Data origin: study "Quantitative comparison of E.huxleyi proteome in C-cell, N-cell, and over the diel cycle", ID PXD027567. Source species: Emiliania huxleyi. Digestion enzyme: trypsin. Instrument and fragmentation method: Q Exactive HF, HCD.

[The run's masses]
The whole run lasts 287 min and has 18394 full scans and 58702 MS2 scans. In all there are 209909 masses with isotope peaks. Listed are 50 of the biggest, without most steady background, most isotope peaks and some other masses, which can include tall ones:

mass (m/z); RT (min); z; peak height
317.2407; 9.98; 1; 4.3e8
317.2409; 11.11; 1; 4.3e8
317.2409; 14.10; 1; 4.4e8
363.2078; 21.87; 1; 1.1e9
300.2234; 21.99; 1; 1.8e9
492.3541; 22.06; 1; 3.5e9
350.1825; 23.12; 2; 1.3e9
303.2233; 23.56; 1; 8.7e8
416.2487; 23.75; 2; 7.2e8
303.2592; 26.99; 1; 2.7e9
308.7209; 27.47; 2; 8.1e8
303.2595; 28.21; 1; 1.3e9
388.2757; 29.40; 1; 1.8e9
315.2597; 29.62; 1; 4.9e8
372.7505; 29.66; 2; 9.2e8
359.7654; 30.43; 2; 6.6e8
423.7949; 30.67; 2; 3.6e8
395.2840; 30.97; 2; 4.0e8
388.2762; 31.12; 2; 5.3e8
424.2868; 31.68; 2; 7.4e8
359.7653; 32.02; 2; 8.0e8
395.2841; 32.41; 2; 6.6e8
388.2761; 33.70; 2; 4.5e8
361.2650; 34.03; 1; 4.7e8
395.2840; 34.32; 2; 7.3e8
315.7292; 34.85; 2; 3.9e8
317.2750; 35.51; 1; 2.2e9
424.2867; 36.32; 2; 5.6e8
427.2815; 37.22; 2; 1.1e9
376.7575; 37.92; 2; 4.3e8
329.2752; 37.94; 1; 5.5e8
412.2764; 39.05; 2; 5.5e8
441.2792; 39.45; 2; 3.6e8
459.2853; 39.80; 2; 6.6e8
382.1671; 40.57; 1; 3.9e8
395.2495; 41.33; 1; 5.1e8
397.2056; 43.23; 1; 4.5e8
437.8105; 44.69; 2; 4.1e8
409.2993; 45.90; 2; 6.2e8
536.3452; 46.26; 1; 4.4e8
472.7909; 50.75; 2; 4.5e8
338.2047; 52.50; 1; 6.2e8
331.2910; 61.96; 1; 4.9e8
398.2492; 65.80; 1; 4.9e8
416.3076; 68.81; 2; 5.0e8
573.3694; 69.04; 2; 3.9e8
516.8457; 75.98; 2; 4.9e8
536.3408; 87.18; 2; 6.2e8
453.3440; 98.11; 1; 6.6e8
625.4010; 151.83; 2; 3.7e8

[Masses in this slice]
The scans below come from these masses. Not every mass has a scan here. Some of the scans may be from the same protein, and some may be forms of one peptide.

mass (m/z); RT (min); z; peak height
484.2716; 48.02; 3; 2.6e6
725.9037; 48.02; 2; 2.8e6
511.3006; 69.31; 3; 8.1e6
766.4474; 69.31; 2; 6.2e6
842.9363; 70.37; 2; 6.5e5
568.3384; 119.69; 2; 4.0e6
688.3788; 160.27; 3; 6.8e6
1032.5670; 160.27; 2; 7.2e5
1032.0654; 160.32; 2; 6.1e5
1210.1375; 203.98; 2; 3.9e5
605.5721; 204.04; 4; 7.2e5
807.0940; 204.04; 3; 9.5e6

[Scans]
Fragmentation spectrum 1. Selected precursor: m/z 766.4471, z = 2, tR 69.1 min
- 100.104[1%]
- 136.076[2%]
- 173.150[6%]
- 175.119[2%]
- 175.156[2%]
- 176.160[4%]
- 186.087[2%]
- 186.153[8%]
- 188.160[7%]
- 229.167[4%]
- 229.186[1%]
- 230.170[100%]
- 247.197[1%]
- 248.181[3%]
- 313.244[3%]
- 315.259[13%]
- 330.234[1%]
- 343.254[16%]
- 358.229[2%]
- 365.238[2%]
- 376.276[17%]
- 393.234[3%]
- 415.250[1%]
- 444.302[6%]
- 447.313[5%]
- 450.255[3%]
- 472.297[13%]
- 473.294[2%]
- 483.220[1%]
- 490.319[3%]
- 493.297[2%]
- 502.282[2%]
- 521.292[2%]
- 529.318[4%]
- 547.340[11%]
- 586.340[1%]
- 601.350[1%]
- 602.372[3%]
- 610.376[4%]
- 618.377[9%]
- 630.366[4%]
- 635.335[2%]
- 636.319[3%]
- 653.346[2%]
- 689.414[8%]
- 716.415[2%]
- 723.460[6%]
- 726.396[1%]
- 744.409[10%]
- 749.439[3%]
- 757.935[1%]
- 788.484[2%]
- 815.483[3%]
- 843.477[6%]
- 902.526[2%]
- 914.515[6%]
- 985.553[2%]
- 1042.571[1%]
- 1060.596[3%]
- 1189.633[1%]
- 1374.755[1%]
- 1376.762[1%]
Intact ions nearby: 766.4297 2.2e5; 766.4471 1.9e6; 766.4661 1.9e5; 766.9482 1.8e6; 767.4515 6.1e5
Fragment matches:
376.276 → y1
490.319 → y2
547.340 → y3
618.377 → y4
689.414 → y5
788.484 → y6
902.526 → y7
1060.596 → y9
1189.633 → y10
343.254 → b1
472.297 → b2
529.318 → b3
630.366 → b4
744.409 → b5
843.477 → b6
914.515 → b7
985.553 → b8
1042.571 → b9
473.294 → y2-NH3
601.350 → y4-NH3
726.396 → b5-H2O
315.259 → a1
444.302 → a2
602.372 → a4
716.415 → a5
815.483 → a6
757.935 → precursor-NH3++
230.170 → intact tag
Suggested sequence: (+229.16)-LEGTNVAAGNK(+229.16)
Assignment confidence: 99%
Source protein: Succinate--CoA ligase [ADP-forming] subunit beta, mitochondrial (EMIHUDRAFT_436533, R1C2C0)

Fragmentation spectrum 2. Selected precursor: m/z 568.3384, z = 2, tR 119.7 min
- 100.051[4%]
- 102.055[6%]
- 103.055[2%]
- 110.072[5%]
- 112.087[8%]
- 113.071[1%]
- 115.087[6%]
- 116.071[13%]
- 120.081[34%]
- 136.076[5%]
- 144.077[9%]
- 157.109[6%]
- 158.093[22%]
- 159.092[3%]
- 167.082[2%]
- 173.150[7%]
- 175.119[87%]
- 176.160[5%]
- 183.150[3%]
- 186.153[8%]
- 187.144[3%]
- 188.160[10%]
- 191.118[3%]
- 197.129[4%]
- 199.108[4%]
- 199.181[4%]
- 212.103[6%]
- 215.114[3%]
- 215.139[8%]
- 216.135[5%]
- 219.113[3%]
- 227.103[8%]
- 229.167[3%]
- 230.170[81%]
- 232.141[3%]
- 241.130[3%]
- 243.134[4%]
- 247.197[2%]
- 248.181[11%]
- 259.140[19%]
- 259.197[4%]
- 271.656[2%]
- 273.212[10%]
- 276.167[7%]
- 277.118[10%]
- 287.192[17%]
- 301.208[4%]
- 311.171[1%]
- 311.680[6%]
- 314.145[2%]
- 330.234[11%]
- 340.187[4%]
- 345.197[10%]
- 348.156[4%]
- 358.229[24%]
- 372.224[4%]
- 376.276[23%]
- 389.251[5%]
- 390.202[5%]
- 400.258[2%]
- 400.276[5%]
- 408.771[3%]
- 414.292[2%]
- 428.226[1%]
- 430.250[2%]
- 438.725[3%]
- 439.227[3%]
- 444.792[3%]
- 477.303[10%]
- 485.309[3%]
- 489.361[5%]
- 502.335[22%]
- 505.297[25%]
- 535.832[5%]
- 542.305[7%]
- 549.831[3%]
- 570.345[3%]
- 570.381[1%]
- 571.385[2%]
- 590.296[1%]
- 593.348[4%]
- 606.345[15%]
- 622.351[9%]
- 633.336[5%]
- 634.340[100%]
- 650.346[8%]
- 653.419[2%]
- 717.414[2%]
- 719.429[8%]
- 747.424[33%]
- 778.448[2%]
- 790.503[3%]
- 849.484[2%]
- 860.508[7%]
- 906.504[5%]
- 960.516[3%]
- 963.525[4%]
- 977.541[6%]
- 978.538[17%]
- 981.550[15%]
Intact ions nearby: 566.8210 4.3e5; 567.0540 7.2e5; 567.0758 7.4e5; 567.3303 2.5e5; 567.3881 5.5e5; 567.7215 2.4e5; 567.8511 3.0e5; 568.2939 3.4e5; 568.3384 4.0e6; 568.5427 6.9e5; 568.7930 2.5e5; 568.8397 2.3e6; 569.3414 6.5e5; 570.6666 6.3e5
Fragment matches:
175.119 → y1
276.167 → y2
389.251 → y3
502.335 → y4
778.448 → y6
849.484 → y7
287.192 → b1
358.229 → b2
505.297 → b3
634.340 → b4
747.424 → b5
860.508 → b6
157.109 → y1-H2O
158.093 → y1-NH3
259.140 → y2-NH3
372.224 → y3-NH3
485.309 → y4-NH3
259.197 → a1
330.234 → a2
477.303 → a3
606.345 → a4
719.429 → a5
187.144 → internal-IT-CO
191.118 → internal-AF-CO
197.129 → internal-IT-H2O
215.139 → internal-IT
219.113 → internal-AF
243.134 → internal-EI
277.118 → internal-FE
348.156 → internal-AFE
390.202 → internal-FEI
102.055 → immonium E
112.087 → immonium R-NH3
120.081 → immonium F
230.170 → intact tag
Suggested sequence: (+229.16)-GAFEIITR
Assignment confidence: 99%
Source protein: Succinate--CoA ligase [ADP-forming] subunit beta, mitochondrial (EMIHUDRAFT_436533, R1C2C0)

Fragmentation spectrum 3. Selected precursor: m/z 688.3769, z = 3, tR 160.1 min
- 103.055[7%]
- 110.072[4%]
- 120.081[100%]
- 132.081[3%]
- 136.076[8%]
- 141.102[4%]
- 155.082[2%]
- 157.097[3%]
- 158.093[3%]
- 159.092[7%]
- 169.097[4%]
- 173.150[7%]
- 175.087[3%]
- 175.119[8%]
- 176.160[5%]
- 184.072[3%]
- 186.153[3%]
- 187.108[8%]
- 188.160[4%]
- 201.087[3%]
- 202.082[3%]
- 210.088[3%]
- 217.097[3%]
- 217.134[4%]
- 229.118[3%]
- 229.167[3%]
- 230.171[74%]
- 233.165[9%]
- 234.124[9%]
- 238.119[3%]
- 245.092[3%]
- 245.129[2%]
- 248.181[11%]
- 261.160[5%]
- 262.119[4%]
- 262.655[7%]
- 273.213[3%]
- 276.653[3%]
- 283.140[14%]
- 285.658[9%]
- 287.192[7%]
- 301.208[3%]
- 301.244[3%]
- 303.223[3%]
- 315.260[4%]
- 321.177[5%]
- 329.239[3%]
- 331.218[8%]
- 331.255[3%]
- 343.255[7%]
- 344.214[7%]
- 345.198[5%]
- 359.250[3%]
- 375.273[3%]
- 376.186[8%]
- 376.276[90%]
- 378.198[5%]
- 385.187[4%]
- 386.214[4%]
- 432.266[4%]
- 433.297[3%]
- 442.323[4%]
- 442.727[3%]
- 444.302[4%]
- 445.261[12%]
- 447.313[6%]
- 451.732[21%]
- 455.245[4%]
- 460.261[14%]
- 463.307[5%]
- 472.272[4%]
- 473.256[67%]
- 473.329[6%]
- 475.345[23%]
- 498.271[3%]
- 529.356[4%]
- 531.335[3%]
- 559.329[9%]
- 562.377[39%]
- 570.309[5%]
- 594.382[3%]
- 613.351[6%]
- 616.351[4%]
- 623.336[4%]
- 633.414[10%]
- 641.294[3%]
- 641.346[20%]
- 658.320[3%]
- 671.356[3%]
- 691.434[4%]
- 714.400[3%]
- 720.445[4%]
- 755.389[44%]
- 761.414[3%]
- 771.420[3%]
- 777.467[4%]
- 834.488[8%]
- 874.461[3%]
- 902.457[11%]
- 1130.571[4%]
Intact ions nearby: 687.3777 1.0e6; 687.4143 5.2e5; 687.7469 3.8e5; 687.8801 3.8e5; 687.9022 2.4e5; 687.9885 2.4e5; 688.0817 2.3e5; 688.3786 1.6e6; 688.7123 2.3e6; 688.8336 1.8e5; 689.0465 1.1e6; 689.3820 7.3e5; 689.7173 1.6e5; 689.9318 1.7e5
Fragment matches:
376.276 → y1
475.345 → y2
562.377 → y3
633.414 → y4
720.445 → y5
777.467 → y6
834.488 → y7
287.192 → b1
344.214 → b2
473.256 → b3
570.309 → b4
641.346 → b5
755.389 → b6
902.457 → b7
1130.571 → b9
359.250 → y1-NH3
455.245 → b3-H2O
623.336 → b5-H2O
445.261 → a3
613.351 → a5
874.461 → a7
141.102 → internal-PA-CO
157.097 → internal-VG
169.097 → internal-PA
184.072 → internal-GGS-H2O
187.108 → internal-SV
202.082 → internal-GGS
229.118 → internal-LD
233.165 → internal-FL-CO
234.124 → internal-NF-CO
261.160 → internal-FL
262.119 → internal-NF
283.140 → internal-PAN
376.186 → internal-FLD
658.320 → internal-PANFLD
120.081 → immonium F
230.171 → intact tag
Suggested sequence: (+229.16)-GGEPANFLDVGGSASVK(+229.16)
Assignment confidence: 99%
Source protein: Succinate--CoA ligase [ADP-forming] subunit beta, mitochondrial (EMIHUDRAFT_436533, R1C2C0)

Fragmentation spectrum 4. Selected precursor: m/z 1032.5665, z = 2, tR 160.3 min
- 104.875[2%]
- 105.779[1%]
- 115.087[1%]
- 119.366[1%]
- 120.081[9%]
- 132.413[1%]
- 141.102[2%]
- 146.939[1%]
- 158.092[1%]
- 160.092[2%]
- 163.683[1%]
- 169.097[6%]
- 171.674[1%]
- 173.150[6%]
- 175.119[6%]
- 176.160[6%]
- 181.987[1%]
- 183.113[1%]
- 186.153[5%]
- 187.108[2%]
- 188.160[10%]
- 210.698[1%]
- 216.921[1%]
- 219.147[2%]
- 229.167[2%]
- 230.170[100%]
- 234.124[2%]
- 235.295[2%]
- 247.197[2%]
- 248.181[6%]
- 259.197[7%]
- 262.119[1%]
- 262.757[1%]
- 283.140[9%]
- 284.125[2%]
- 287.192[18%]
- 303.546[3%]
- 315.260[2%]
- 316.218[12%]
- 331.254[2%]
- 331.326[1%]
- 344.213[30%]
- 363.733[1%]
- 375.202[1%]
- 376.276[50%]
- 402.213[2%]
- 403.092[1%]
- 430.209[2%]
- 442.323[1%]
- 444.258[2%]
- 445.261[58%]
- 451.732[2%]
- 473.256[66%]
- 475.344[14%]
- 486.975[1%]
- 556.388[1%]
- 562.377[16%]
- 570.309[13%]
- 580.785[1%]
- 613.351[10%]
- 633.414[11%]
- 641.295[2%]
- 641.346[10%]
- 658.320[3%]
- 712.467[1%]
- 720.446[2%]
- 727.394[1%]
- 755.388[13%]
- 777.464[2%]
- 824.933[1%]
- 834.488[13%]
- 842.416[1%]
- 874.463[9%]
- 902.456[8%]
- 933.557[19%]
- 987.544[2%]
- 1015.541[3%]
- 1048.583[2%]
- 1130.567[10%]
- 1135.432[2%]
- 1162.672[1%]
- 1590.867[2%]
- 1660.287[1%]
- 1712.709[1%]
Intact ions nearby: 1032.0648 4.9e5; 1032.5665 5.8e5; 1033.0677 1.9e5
Fragment matches:
376.276 → y1
475.344 → y2
562.377 → y3
633.414 → y4
720.446 → y5
777.464 → y6
834.488 → y7
933.557 → y8
1048.583 → y9
1590.867 → y14
287.192 → b1
344.213 → b2
473.256 → b3
570.309 → b4
641.346 → b5
755.388 → b6
902.456 → b7
1015.541 → b8
1130.567 → b9
259.197 → a1
316.218 → a2
445.261 → a3
613.351 → a5
727.394 → a6
874.463 → a7
987.544 → a8
141.102 → internal-PA-CO
169.097 → internal-PA
187.108 → internal-SV
234.124 → internal-NF-CO
262.119 → internal-NF
283.140 → internal-PAN
284.125 → internal-GEP
375.202 → internal-NFL
430.209 → internal-PANF
658.320 → internal-PANFLD
120.081 → immonium F
230.170 → intact tag
Suggested sequence: (+229.16)-GGEPANFLDVGGSASVK(+229.16) at M+1
Assignment confidence: 99%
Source protein: Succinate--CoA ligase [ADP-forming] subunit beta, mitochondrial (EMIHUDRAFT_436533, R1C2C0)

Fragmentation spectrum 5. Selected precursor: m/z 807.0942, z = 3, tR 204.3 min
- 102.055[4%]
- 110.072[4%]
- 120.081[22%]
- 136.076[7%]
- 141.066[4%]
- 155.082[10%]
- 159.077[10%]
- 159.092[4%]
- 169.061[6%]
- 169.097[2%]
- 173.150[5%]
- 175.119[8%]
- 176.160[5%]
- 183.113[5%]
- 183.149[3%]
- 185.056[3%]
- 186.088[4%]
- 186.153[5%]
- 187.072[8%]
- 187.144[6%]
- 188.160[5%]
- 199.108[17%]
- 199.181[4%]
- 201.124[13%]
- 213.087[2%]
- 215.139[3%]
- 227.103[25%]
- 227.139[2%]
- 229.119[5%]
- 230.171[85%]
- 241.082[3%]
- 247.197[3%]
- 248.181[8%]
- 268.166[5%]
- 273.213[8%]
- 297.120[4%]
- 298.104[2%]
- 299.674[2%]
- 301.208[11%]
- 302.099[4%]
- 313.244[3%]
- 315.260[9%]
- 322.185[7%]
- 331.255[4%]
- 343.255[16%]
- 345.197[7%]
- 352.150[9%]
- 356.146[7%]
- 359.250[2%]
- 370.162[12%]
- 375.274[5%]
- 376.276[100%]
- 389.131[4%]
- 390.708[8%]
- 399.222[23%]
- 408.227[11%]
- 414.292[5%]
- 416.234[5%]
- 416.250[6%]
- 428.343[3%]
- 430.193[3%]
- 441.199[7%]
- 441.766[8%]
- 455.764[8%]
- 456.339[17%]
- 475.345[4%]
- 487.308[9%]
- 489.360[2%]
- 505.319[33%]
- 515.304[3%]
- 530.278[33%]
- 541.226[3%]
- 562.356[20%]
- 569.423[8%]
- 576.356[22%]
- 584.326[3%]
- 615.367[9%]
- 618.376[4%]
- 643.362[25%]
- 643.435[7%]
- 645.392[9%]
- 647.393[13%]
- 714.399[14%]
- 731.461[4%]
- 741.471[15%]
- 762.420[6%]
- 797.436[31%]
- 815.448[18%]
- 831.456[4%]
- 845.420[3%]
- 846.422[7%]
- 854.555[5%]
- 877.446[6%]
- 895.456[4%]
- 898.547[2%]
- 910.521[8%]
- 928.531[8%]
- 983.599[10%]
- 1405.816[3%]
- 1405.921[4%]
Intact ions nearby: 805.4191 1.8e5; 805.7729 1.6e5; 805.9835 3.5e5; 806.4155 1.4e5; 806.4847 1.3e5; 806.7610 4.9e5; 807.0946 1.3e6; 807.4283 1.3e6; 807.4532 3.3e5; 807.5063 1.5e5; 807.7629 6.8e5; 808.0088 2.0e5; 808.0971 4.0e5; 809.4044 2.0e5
Fragment matches:
376.276 → y1
505.319 → y2
576.356 → y3
647.393 → y4
762.420 → y5
877.446 → y6
345.197 → b1
416.234 → b2
530.278 → b3
643.362 → b4
714.399 → b5
815.448 → b6
928.531 → b7
359.250 → y1-NH3
487.308 → y2-H2O
797.436 → b6-H2O
910.521 → b7-H2O
615.367 → a4
302.099 → internal-ADD
389.131 → internal-SADD
102.055 → immonium E
230.171 → intact tag
Suggested sequence: (+229.16)-DANLATLISADDLDDAAEK(+229.16)
Assignment confidence: 99%
Source protein: Succinate--CoA ligase [ADP-forming] subunit beta, mitochondrial (EMIHUDRAFT_436533, R1C2C0)

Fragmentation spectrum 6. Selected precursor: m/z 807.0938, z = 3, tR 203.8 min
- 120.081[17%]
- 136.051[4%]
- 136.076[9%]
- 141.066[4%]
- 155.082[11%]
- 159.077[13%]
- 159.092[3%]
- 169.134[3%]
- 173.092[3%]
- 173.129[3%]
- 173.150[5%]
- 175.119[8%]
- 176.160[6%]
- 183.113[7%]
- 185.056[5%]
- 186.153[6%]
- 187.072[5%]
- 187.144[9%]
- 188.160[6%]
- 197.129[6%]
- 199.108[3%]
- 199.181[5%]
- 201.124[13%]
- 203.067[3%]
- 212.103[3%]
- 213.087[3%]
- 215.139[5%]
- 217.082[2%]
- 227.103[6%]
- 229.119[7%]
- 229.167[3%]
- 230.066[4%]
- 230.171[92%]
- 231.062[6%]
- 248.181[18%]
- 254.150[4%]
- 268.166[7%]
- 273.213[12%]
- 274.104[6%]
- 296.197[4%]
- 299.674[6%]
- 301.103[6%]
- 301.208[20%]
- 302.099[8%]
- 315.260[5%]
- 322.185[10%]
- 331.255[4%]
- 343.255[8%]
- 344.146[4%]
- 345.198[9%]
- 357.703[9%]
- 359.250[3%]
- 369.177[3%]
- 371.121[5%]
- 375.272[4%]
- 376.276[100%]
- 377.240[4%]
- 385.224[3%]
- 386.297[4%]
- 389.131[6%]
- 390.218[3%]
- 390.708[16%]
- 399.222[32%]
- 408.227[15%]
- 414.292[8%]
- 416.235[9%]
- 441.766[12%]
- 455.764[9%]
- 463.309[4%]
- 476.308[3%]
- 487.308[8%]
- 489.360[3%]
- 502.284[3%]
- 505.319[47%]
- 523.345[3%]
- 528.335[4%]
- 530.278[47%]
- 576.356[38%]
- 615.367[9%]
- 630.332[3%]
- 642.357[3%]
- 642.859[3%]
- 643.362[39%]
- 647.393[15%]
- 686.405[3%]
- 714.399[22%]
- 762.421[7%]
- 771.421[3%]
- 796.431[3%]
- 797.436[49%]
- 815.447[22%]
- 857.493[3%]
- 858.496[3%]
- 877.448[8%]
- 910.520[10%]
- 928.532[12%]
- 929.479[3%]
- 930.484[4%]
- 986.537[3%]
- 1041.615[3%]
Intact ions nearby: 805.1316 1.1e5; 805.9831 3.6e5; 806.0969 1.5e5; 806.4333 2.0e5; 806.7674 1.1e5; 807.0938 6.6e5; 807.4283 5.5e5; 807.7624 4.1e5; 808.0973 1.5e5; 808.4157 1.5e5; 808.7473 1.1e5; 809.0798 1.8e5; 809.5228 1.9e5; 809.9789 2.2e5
Same precursor as scan 5. The peaks in common include scan 5's b6, b7, y1, y2, y3, y4, y5 and y6.
Fragment matches:
376.276 → y1
505.319 → y2
576.356 → y3
647.393 → y4
762.421 → y5
877.448 → y6
345.198 → b1
416.235 → b2
530.278 → b3
643.362 → b4
714.399 → b5
815.447 → b6
928.532 → b7
1041.615 → b8
359.250 → y1-NH3
487.308 → y2-H2O
797.436 → b6-H2O
910.520 → b7-H2O
502.284 → a3
615.367 → a4
686.405 → a5
141.066 → internal-SA-H2O
155.082 → internal-AT-H2O
159.077 → internal-SA
173.092 → internal-AT
173.129 → internal-IS-CO
183.113 → internal-IS-H2O
187.072 → internal-AD
187.144 → internal-TL-CO
197.129 → internal-TL-H2O
201.124 → internal-IS
203.067 → internal-DD-CO
215.139 → internal-TL
229.119 → internal-DL
231.062 → internal-DD
274.104 → internal-SAD
302.099 → internal-ADD
344.146 → internal-DDL
389.131 → internal-SADD
230.171 → intact tag
Suggested sequence: (+229.16)-DANLATLISADDLDDAAEK(+229.16)
Assignment confidence: 99%
Source protein: Succinate--CoA ligase [ADP-forming] subunit beta, mitochondrial (EMIHUDRAFT_436533, R1C2C0)

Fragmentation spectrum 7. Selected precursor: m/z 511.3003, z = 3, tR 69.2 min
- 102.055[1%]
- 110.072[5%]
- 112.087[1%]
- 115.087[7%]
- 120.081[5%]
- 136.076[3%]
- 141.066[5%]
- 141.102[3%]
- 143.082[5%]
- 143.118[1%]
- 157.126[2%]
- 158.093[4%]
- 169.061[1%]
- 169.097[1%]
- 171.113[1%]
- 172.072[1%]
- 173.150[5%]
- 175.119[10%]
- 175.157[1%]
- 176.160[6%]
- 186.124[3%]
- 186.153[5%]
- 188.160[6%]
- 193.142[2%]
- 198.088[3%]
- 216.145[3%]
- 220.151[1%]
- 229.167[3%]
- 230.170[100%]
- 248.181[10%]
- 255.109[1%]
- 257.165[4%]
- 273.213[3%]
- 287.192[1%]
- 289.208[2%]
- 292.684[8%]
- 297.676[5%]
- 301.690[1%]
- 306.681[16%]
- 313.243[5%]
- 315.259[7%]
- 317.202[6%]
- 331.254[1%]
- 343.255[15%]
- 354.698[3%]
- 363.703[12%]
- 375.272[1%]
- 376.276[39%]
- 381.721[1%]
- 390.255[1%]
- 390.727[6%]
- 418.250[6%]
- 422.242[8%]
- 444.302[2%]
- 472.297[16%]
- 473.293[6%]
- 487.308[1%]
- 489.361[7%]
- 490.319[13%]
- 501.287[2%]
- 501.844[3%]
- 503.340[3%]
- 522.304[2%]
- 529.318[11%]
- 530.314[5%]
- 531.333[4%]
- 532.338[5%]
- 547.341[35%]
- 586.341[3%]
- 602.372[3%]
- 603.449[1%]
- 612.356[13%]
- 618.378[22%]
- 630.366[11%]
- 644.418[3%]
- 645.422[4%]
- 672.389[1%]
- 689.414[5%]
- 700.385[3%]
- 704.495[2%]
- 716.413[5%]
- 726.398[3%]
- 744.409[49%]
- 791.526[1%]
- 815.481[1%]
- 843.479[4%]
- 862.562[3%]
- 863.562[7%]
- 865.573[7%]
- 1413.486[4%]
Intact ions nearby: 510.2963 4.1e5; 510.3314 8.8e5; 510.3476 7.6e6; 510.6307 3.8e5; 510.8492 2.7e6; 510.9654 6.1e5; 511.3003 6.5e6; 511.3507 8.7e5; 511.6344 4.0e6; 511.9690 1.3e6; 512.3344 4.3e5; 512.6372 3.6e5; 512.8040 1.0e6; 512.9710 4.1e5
Same neutral mass as scan 1, at another charge and at about the same time. The peaks in common include scan 1's b4, b5, b6, y1, y2, y3, y4 and y5.
Fragment matches:
376.276 → y1
490.319 → y2
547.341 → y3
618.378 → y4
689.414 → y5
343.255 → b1
472.297 → b2
529.318 → b3
630.366 → b4
744.409 → b5
843.479 → b6
473.293 → y2-NH3
530.314 → y3-NH3
672.389 → y5-NH3
612.356 → b4-H2O
726.398 → b5-H2O
315.259 → a1
444.302 → a2
602.372 → a4
716.413 → a5
815.481 → a6
115.087 → internal-AA-CO
143.082 → internal-AA
143.118 → internal-VA-CO
171.113 → internal-VA
172.072 → internal-GN
102.055 → immonium E
230.170 → intact tag
Suggested sequence: (+229.16)-LEGTNVAAGNK(+229.16)
Assignment confidence: 99%
Source protein: Succinate--CoA ligase [ADP-forming] subunit beta, mitochondrial (EMIHUDRAFT_436533, R1C2C0)

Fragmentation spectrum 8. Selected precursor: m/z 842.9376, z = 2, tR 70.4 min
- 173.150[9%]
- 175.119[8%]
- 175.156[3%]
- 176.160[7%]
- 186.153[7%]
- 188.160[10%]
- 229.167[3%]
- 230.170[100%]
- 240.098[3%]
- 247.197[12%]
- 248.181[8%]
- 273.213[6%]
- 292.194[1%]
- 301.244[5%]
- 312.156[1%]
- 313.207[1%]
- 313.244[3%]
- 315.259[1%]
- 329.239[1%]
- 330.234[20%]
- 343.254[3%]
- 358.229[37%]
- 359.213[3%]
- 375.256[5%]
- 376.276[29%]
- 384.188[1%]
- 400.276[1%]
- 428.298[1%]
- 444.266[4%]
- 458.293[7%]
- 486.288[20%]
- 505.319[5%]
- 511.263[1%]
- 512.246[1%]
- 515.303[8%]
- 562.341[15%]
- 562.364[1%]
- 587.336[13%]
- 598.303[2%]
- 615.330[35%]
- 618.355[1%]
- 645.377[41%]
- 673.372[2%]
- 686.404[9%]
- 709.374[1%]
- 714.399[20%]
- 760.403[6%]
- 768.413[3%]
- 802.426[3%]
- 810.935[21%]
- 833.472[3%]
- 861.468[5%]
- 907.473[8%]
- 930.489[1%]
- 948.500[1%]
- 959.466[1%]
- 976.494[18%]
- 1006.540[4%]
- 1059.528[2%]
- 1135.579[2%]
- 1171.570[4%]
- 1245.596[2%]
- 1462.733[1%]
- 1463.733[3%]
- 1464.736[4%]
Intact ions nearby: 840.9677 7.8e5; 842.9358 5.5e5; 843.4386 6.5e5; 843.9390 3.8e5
Fragment matches:
376.276 → y1
505.319 → y2
562.341 → y3
709.374 → y4
358.229 → b1
486.288 → b2
615.330 → b3
714.399 → b4
861.468 → b5
976.494 → b6
645.377 → y4-CH4SO
760.403 → y5-CH4SO
907.473 → y6-CH4SO
1006.540 → y7-CH4SO
1135.579 → y8-CH4SO
598.303 → b3-NH3
959.466 → b6-NH3
1059.528 → b7-CH4SO
1245.596 → b9-CH4SO
330.234 → a1
458.293 → a2
587.336 → a3
686.404 → a4
833.472 → a5
948.500 → a6
810.935 → precursor-CH4SO++
230.170 → intact tag
Suggested sequence: (+229.16)-QQEVFDM(+15.99)GEK(+229.16)
Assignment confidence: 99%
Source protein: Succinate--CoA ligase [ADP-forming] subunit beta, mitochondrial (EMIHUDRAFT_436533, R1C2C0)

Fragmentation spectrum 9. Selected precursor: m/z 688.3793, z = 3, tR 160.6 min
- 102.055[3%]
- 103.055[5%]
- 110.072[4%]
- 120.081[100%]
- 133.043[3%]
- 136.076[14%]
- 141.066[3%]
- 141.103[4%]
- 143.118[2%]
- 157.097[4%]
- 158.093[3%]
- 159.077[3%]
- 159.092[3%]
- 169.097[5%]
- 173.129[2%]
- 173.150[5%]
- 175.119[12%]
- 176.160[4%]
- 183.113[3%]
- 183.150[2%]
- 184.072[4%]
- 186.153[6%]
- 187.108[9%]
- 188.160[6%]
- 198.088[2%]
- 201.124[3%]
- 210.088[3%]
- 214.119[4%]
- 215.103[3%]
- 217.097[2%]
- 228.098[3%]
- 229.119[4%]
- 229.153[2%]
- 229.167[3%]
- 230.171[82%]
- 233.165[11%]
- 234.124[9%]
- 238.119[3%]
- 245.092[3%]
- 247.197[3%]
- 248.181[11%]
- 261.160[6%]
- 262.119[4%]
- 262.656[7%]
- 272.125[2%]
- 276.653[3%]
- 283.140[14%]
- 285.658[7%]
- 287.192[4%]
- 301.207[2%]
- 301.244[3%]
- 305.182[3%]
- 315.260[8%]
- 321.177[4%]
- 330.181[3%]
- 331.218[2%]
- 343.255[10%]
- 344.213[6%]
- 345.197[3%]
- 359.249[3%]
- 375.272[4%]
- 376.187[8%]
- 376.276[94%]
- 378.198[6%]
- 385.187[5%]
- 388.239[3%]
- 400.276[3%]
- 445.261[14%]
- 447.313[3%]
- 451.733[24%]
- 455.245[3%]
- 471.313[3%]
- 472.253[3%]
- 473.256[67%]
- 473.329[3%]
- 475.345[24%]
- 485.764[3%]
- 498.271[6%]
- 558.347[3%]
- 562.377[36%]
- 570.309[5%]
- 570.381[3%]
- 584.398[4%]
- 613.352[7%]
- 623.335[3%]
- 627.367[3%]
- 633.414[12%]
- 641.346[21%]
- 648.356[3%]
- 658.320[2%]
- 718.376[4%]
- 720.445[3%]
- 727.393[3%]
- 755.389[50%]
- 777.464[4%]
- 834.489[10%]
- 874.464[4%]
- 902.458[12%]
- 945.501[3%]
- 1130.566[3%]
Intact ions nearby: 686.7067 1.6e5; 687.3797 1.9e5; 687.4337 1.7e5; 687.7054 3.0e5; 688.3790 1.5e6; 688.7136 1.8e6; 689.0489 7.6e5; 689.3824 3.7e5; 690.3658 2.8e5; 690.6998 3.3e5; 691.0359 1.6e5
The same precursor as scan 3. Recurring here: scan 3's b9, y1, y2, y3, y4, y5, y6 and y7.
Fragment matches:
376.276 → y1
475.345 → y2
562.377 → y3
633.414 → y4
720.445 → y5
777.464 → y6
834.489 → y7
287.192 → b1
344.213 → b2
473.256 → b3
570.309 → b4
641.346 → b5
755.389 → b6
902.458 → b7
1130.566 → b9
359.249 → y1-NH3
455.245 → b3-H2O
623.335 → b5-H2O
445.261 → a3
613.352 → a5
727.393 → a6
874.464 → a7
141.066 → internal-SA-H2O
141.103 → internal-PA-CO
157.097 → internal-VG
159.077 → internal-SA
169.097 → internal-PA
187.108 → internal-SV
201.124 → internal-LD-CO
214.119 → internal-VGG
215.103 → internal-DV
229.119 → internal-LD
233.165 → internal-FL-CO
234.124 → internal-NF-CO
261.160 → internal-FL
262.119 → internal-NF
272.125 → internal-DVG
283.140 → internal-PAN
376.187 → internal-FLD
658.320 → internal-PANFLD
102.055 → immonium E
120.081 → immonium F
230.171 → intact tag
Suggested sequence: (+229.16)-GGEPANFLDVGGSASVK(+229.16)
Assignment confidence: 99%
Source protein: Succinate--CoA ligase [ADP-forming] subunit beta, mitochondrial (EMIHUDRAFT_436533, R1C2C0)

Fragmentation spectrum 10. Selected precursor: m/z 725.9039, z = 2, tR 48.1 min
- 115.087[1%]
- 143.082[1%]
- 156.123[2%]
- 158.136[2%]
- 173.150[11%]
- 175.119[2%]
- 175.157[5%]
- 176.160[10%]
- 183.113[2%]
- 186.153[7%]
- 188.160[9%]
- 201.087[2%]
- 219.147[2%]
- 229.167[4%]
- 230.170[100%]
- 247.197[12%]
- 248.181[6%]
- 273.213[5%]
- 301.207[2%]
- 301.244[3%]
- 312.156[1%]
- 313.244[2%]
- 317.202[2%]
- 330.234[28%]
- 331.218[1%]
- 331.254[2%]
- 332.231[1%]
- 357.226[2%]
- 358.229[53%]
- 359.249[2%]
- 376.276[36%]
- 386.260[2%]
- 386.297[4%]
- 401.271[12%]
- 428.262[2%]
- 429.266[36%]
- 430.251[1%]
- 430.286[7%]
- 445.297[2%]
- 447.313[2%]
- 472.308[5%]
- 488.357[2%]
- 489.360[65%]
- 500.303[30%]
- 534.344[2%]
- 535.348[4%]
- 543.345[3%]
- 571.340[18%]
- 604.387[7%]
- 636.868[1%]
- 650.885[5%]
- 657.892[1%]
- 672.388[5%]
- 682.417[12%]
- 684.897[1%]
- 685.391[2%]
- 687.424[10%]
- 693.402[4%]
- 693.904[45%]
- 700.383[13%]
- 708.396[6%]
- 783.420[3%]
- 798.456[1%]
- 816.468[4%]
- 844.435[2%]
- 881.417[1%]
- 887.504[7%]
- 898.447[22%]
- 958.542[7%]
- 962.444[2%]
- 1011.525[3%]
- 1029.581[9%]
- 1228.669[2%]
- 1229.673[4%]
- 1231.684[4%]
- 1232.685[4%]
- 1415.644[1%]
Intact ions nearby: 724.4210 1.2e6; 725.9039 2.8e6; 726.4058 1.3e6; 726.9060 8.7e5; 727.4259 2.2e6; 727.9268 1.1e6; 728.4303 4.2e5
Fragment matches:
376.276 → y1
489.360 → y2
604.387 → y3
358.229 → b1
429.266 → b2
500.303 → b3
571.340 → b4
700.383 → b5
962.444 → b7
359.249 → y1-NH3
687.424 → y4-CH4SO
816.468 → y5-CH4SO
887.504 → y6-CH4SO
958.542 → y7-CH4SO
1029.581 → y8-CH4SO
783.420 → b6-CH4SO
898.447 → b7-CH4SO
1011.525 → b8-CH4SO
330.234 → a1
401.271 → a2
472.308 → a3
543.345 → a4
672.388 → a5
693.904 → precursor-CH4SO++
115.087 → internal-AA-CO
143.082 → internal-AA
201.087 → internal-AE
230.170 → intact tag
Suggested sequence: (+229.16)-QAAAEM(+15.99)DLK(+229.16)
Assignment confidence: 99%
Source protein: Succinate--CoA ligase [ADP-forming] subunit beta, mitochondrial (EMIHUDRAFT_436533, R1C2C0)

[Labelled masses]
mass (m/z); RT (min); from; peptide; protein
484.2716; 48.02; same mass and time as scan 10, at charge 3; (+229.16)-QAAAEM(+15.99)DLK(+229.16); Succinate--CoA ligase [ADP-forming] subunit beta, mitochondrial (R1C2C0)
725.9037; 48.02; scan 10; (+229.16)-QAAAEM(+15.99)DLK(+229.16); Succinate--CoA ligase [ADP-forming] subunit beta, mitochondrial (R1C2C0)
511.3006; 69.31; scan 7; (+229.16)-LEGTNVAAGNK(+229.16); Succinate--CoA ligase [ADP-forming] subunit beta, mitochondrial (R1C2C0)
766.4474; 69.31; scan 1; (+229.16)-LEGTNVAAGNK(+229.16); Succinate--CoA ligase [ADP-forming] subunit beta, mitochondrial (R1C2C0)
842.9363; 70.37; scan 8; (+229.16)-QQEVFDM(+15.99)GEK(+229.16); Succinate--CoA ligase [ADP-forming] subunit beta, mitochondrial (R1C2C0)
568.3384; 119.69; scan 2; (+229.16)-GAFEIITR; Succinate--CoA ligase [ADP-forming] subunit beta, mitochondrial (R1C2C0)
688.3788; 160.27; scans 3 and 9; (+229.16)-GGEPANFLDVGGSASVK(+229.16); Succinate--CoA ligase [ADP-forming] subunit beta, mitochondrial (R1C2C0)
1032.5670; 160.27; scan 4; (+229.16)-GGEPANFLDVGGSASVK(+229.16) at M+1; Succinate--CoA ligase [ADP-forming] subunit beta, mitochondrial (R1C2C0)
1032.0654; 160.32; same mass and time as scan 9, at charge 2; (+229.16)-GGEPANFLDVGGSASVK(+229.16); Succinate--CoA ligase [ADP-forming] subunit beta, mitochondrial (R1C2C0)
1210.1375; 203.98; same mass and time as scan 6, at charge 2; (+229.16)-DANLATLISADDLDDAAEK(+229.16); Succinate--CoA ligase [ADP-forming] subunit beta, mitochondrial (R1C2C0)
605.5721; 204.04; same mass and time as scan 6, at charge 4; (+229.16)-DANLATLISADDLDDAAEK(+229.16); Succinate--CoA ligase [ADP-forming] subunit beta, mitochondrial (R1C2C0)
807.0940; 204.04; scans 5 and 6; (+229.16)-DANLATLISADDLDDAAEK(+229.16); Succinate--CoA ligase [ADP-forming] subunit beta, mitochondrial (R1C2C0)

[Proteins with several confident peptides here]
- Scans 1, 2, 3, 4, 5, 6, 7, 8, 9 and 10: 6 peptides of Succinate--CoA ligase [ADP-forming] subunit beta, mitochondrial (EMIHUDRAFT_436533, R1C2C0). These scans cover residues 289-298, 345-361, 365-372, 399-407, 414-424 and 428-446 of its 452 residues.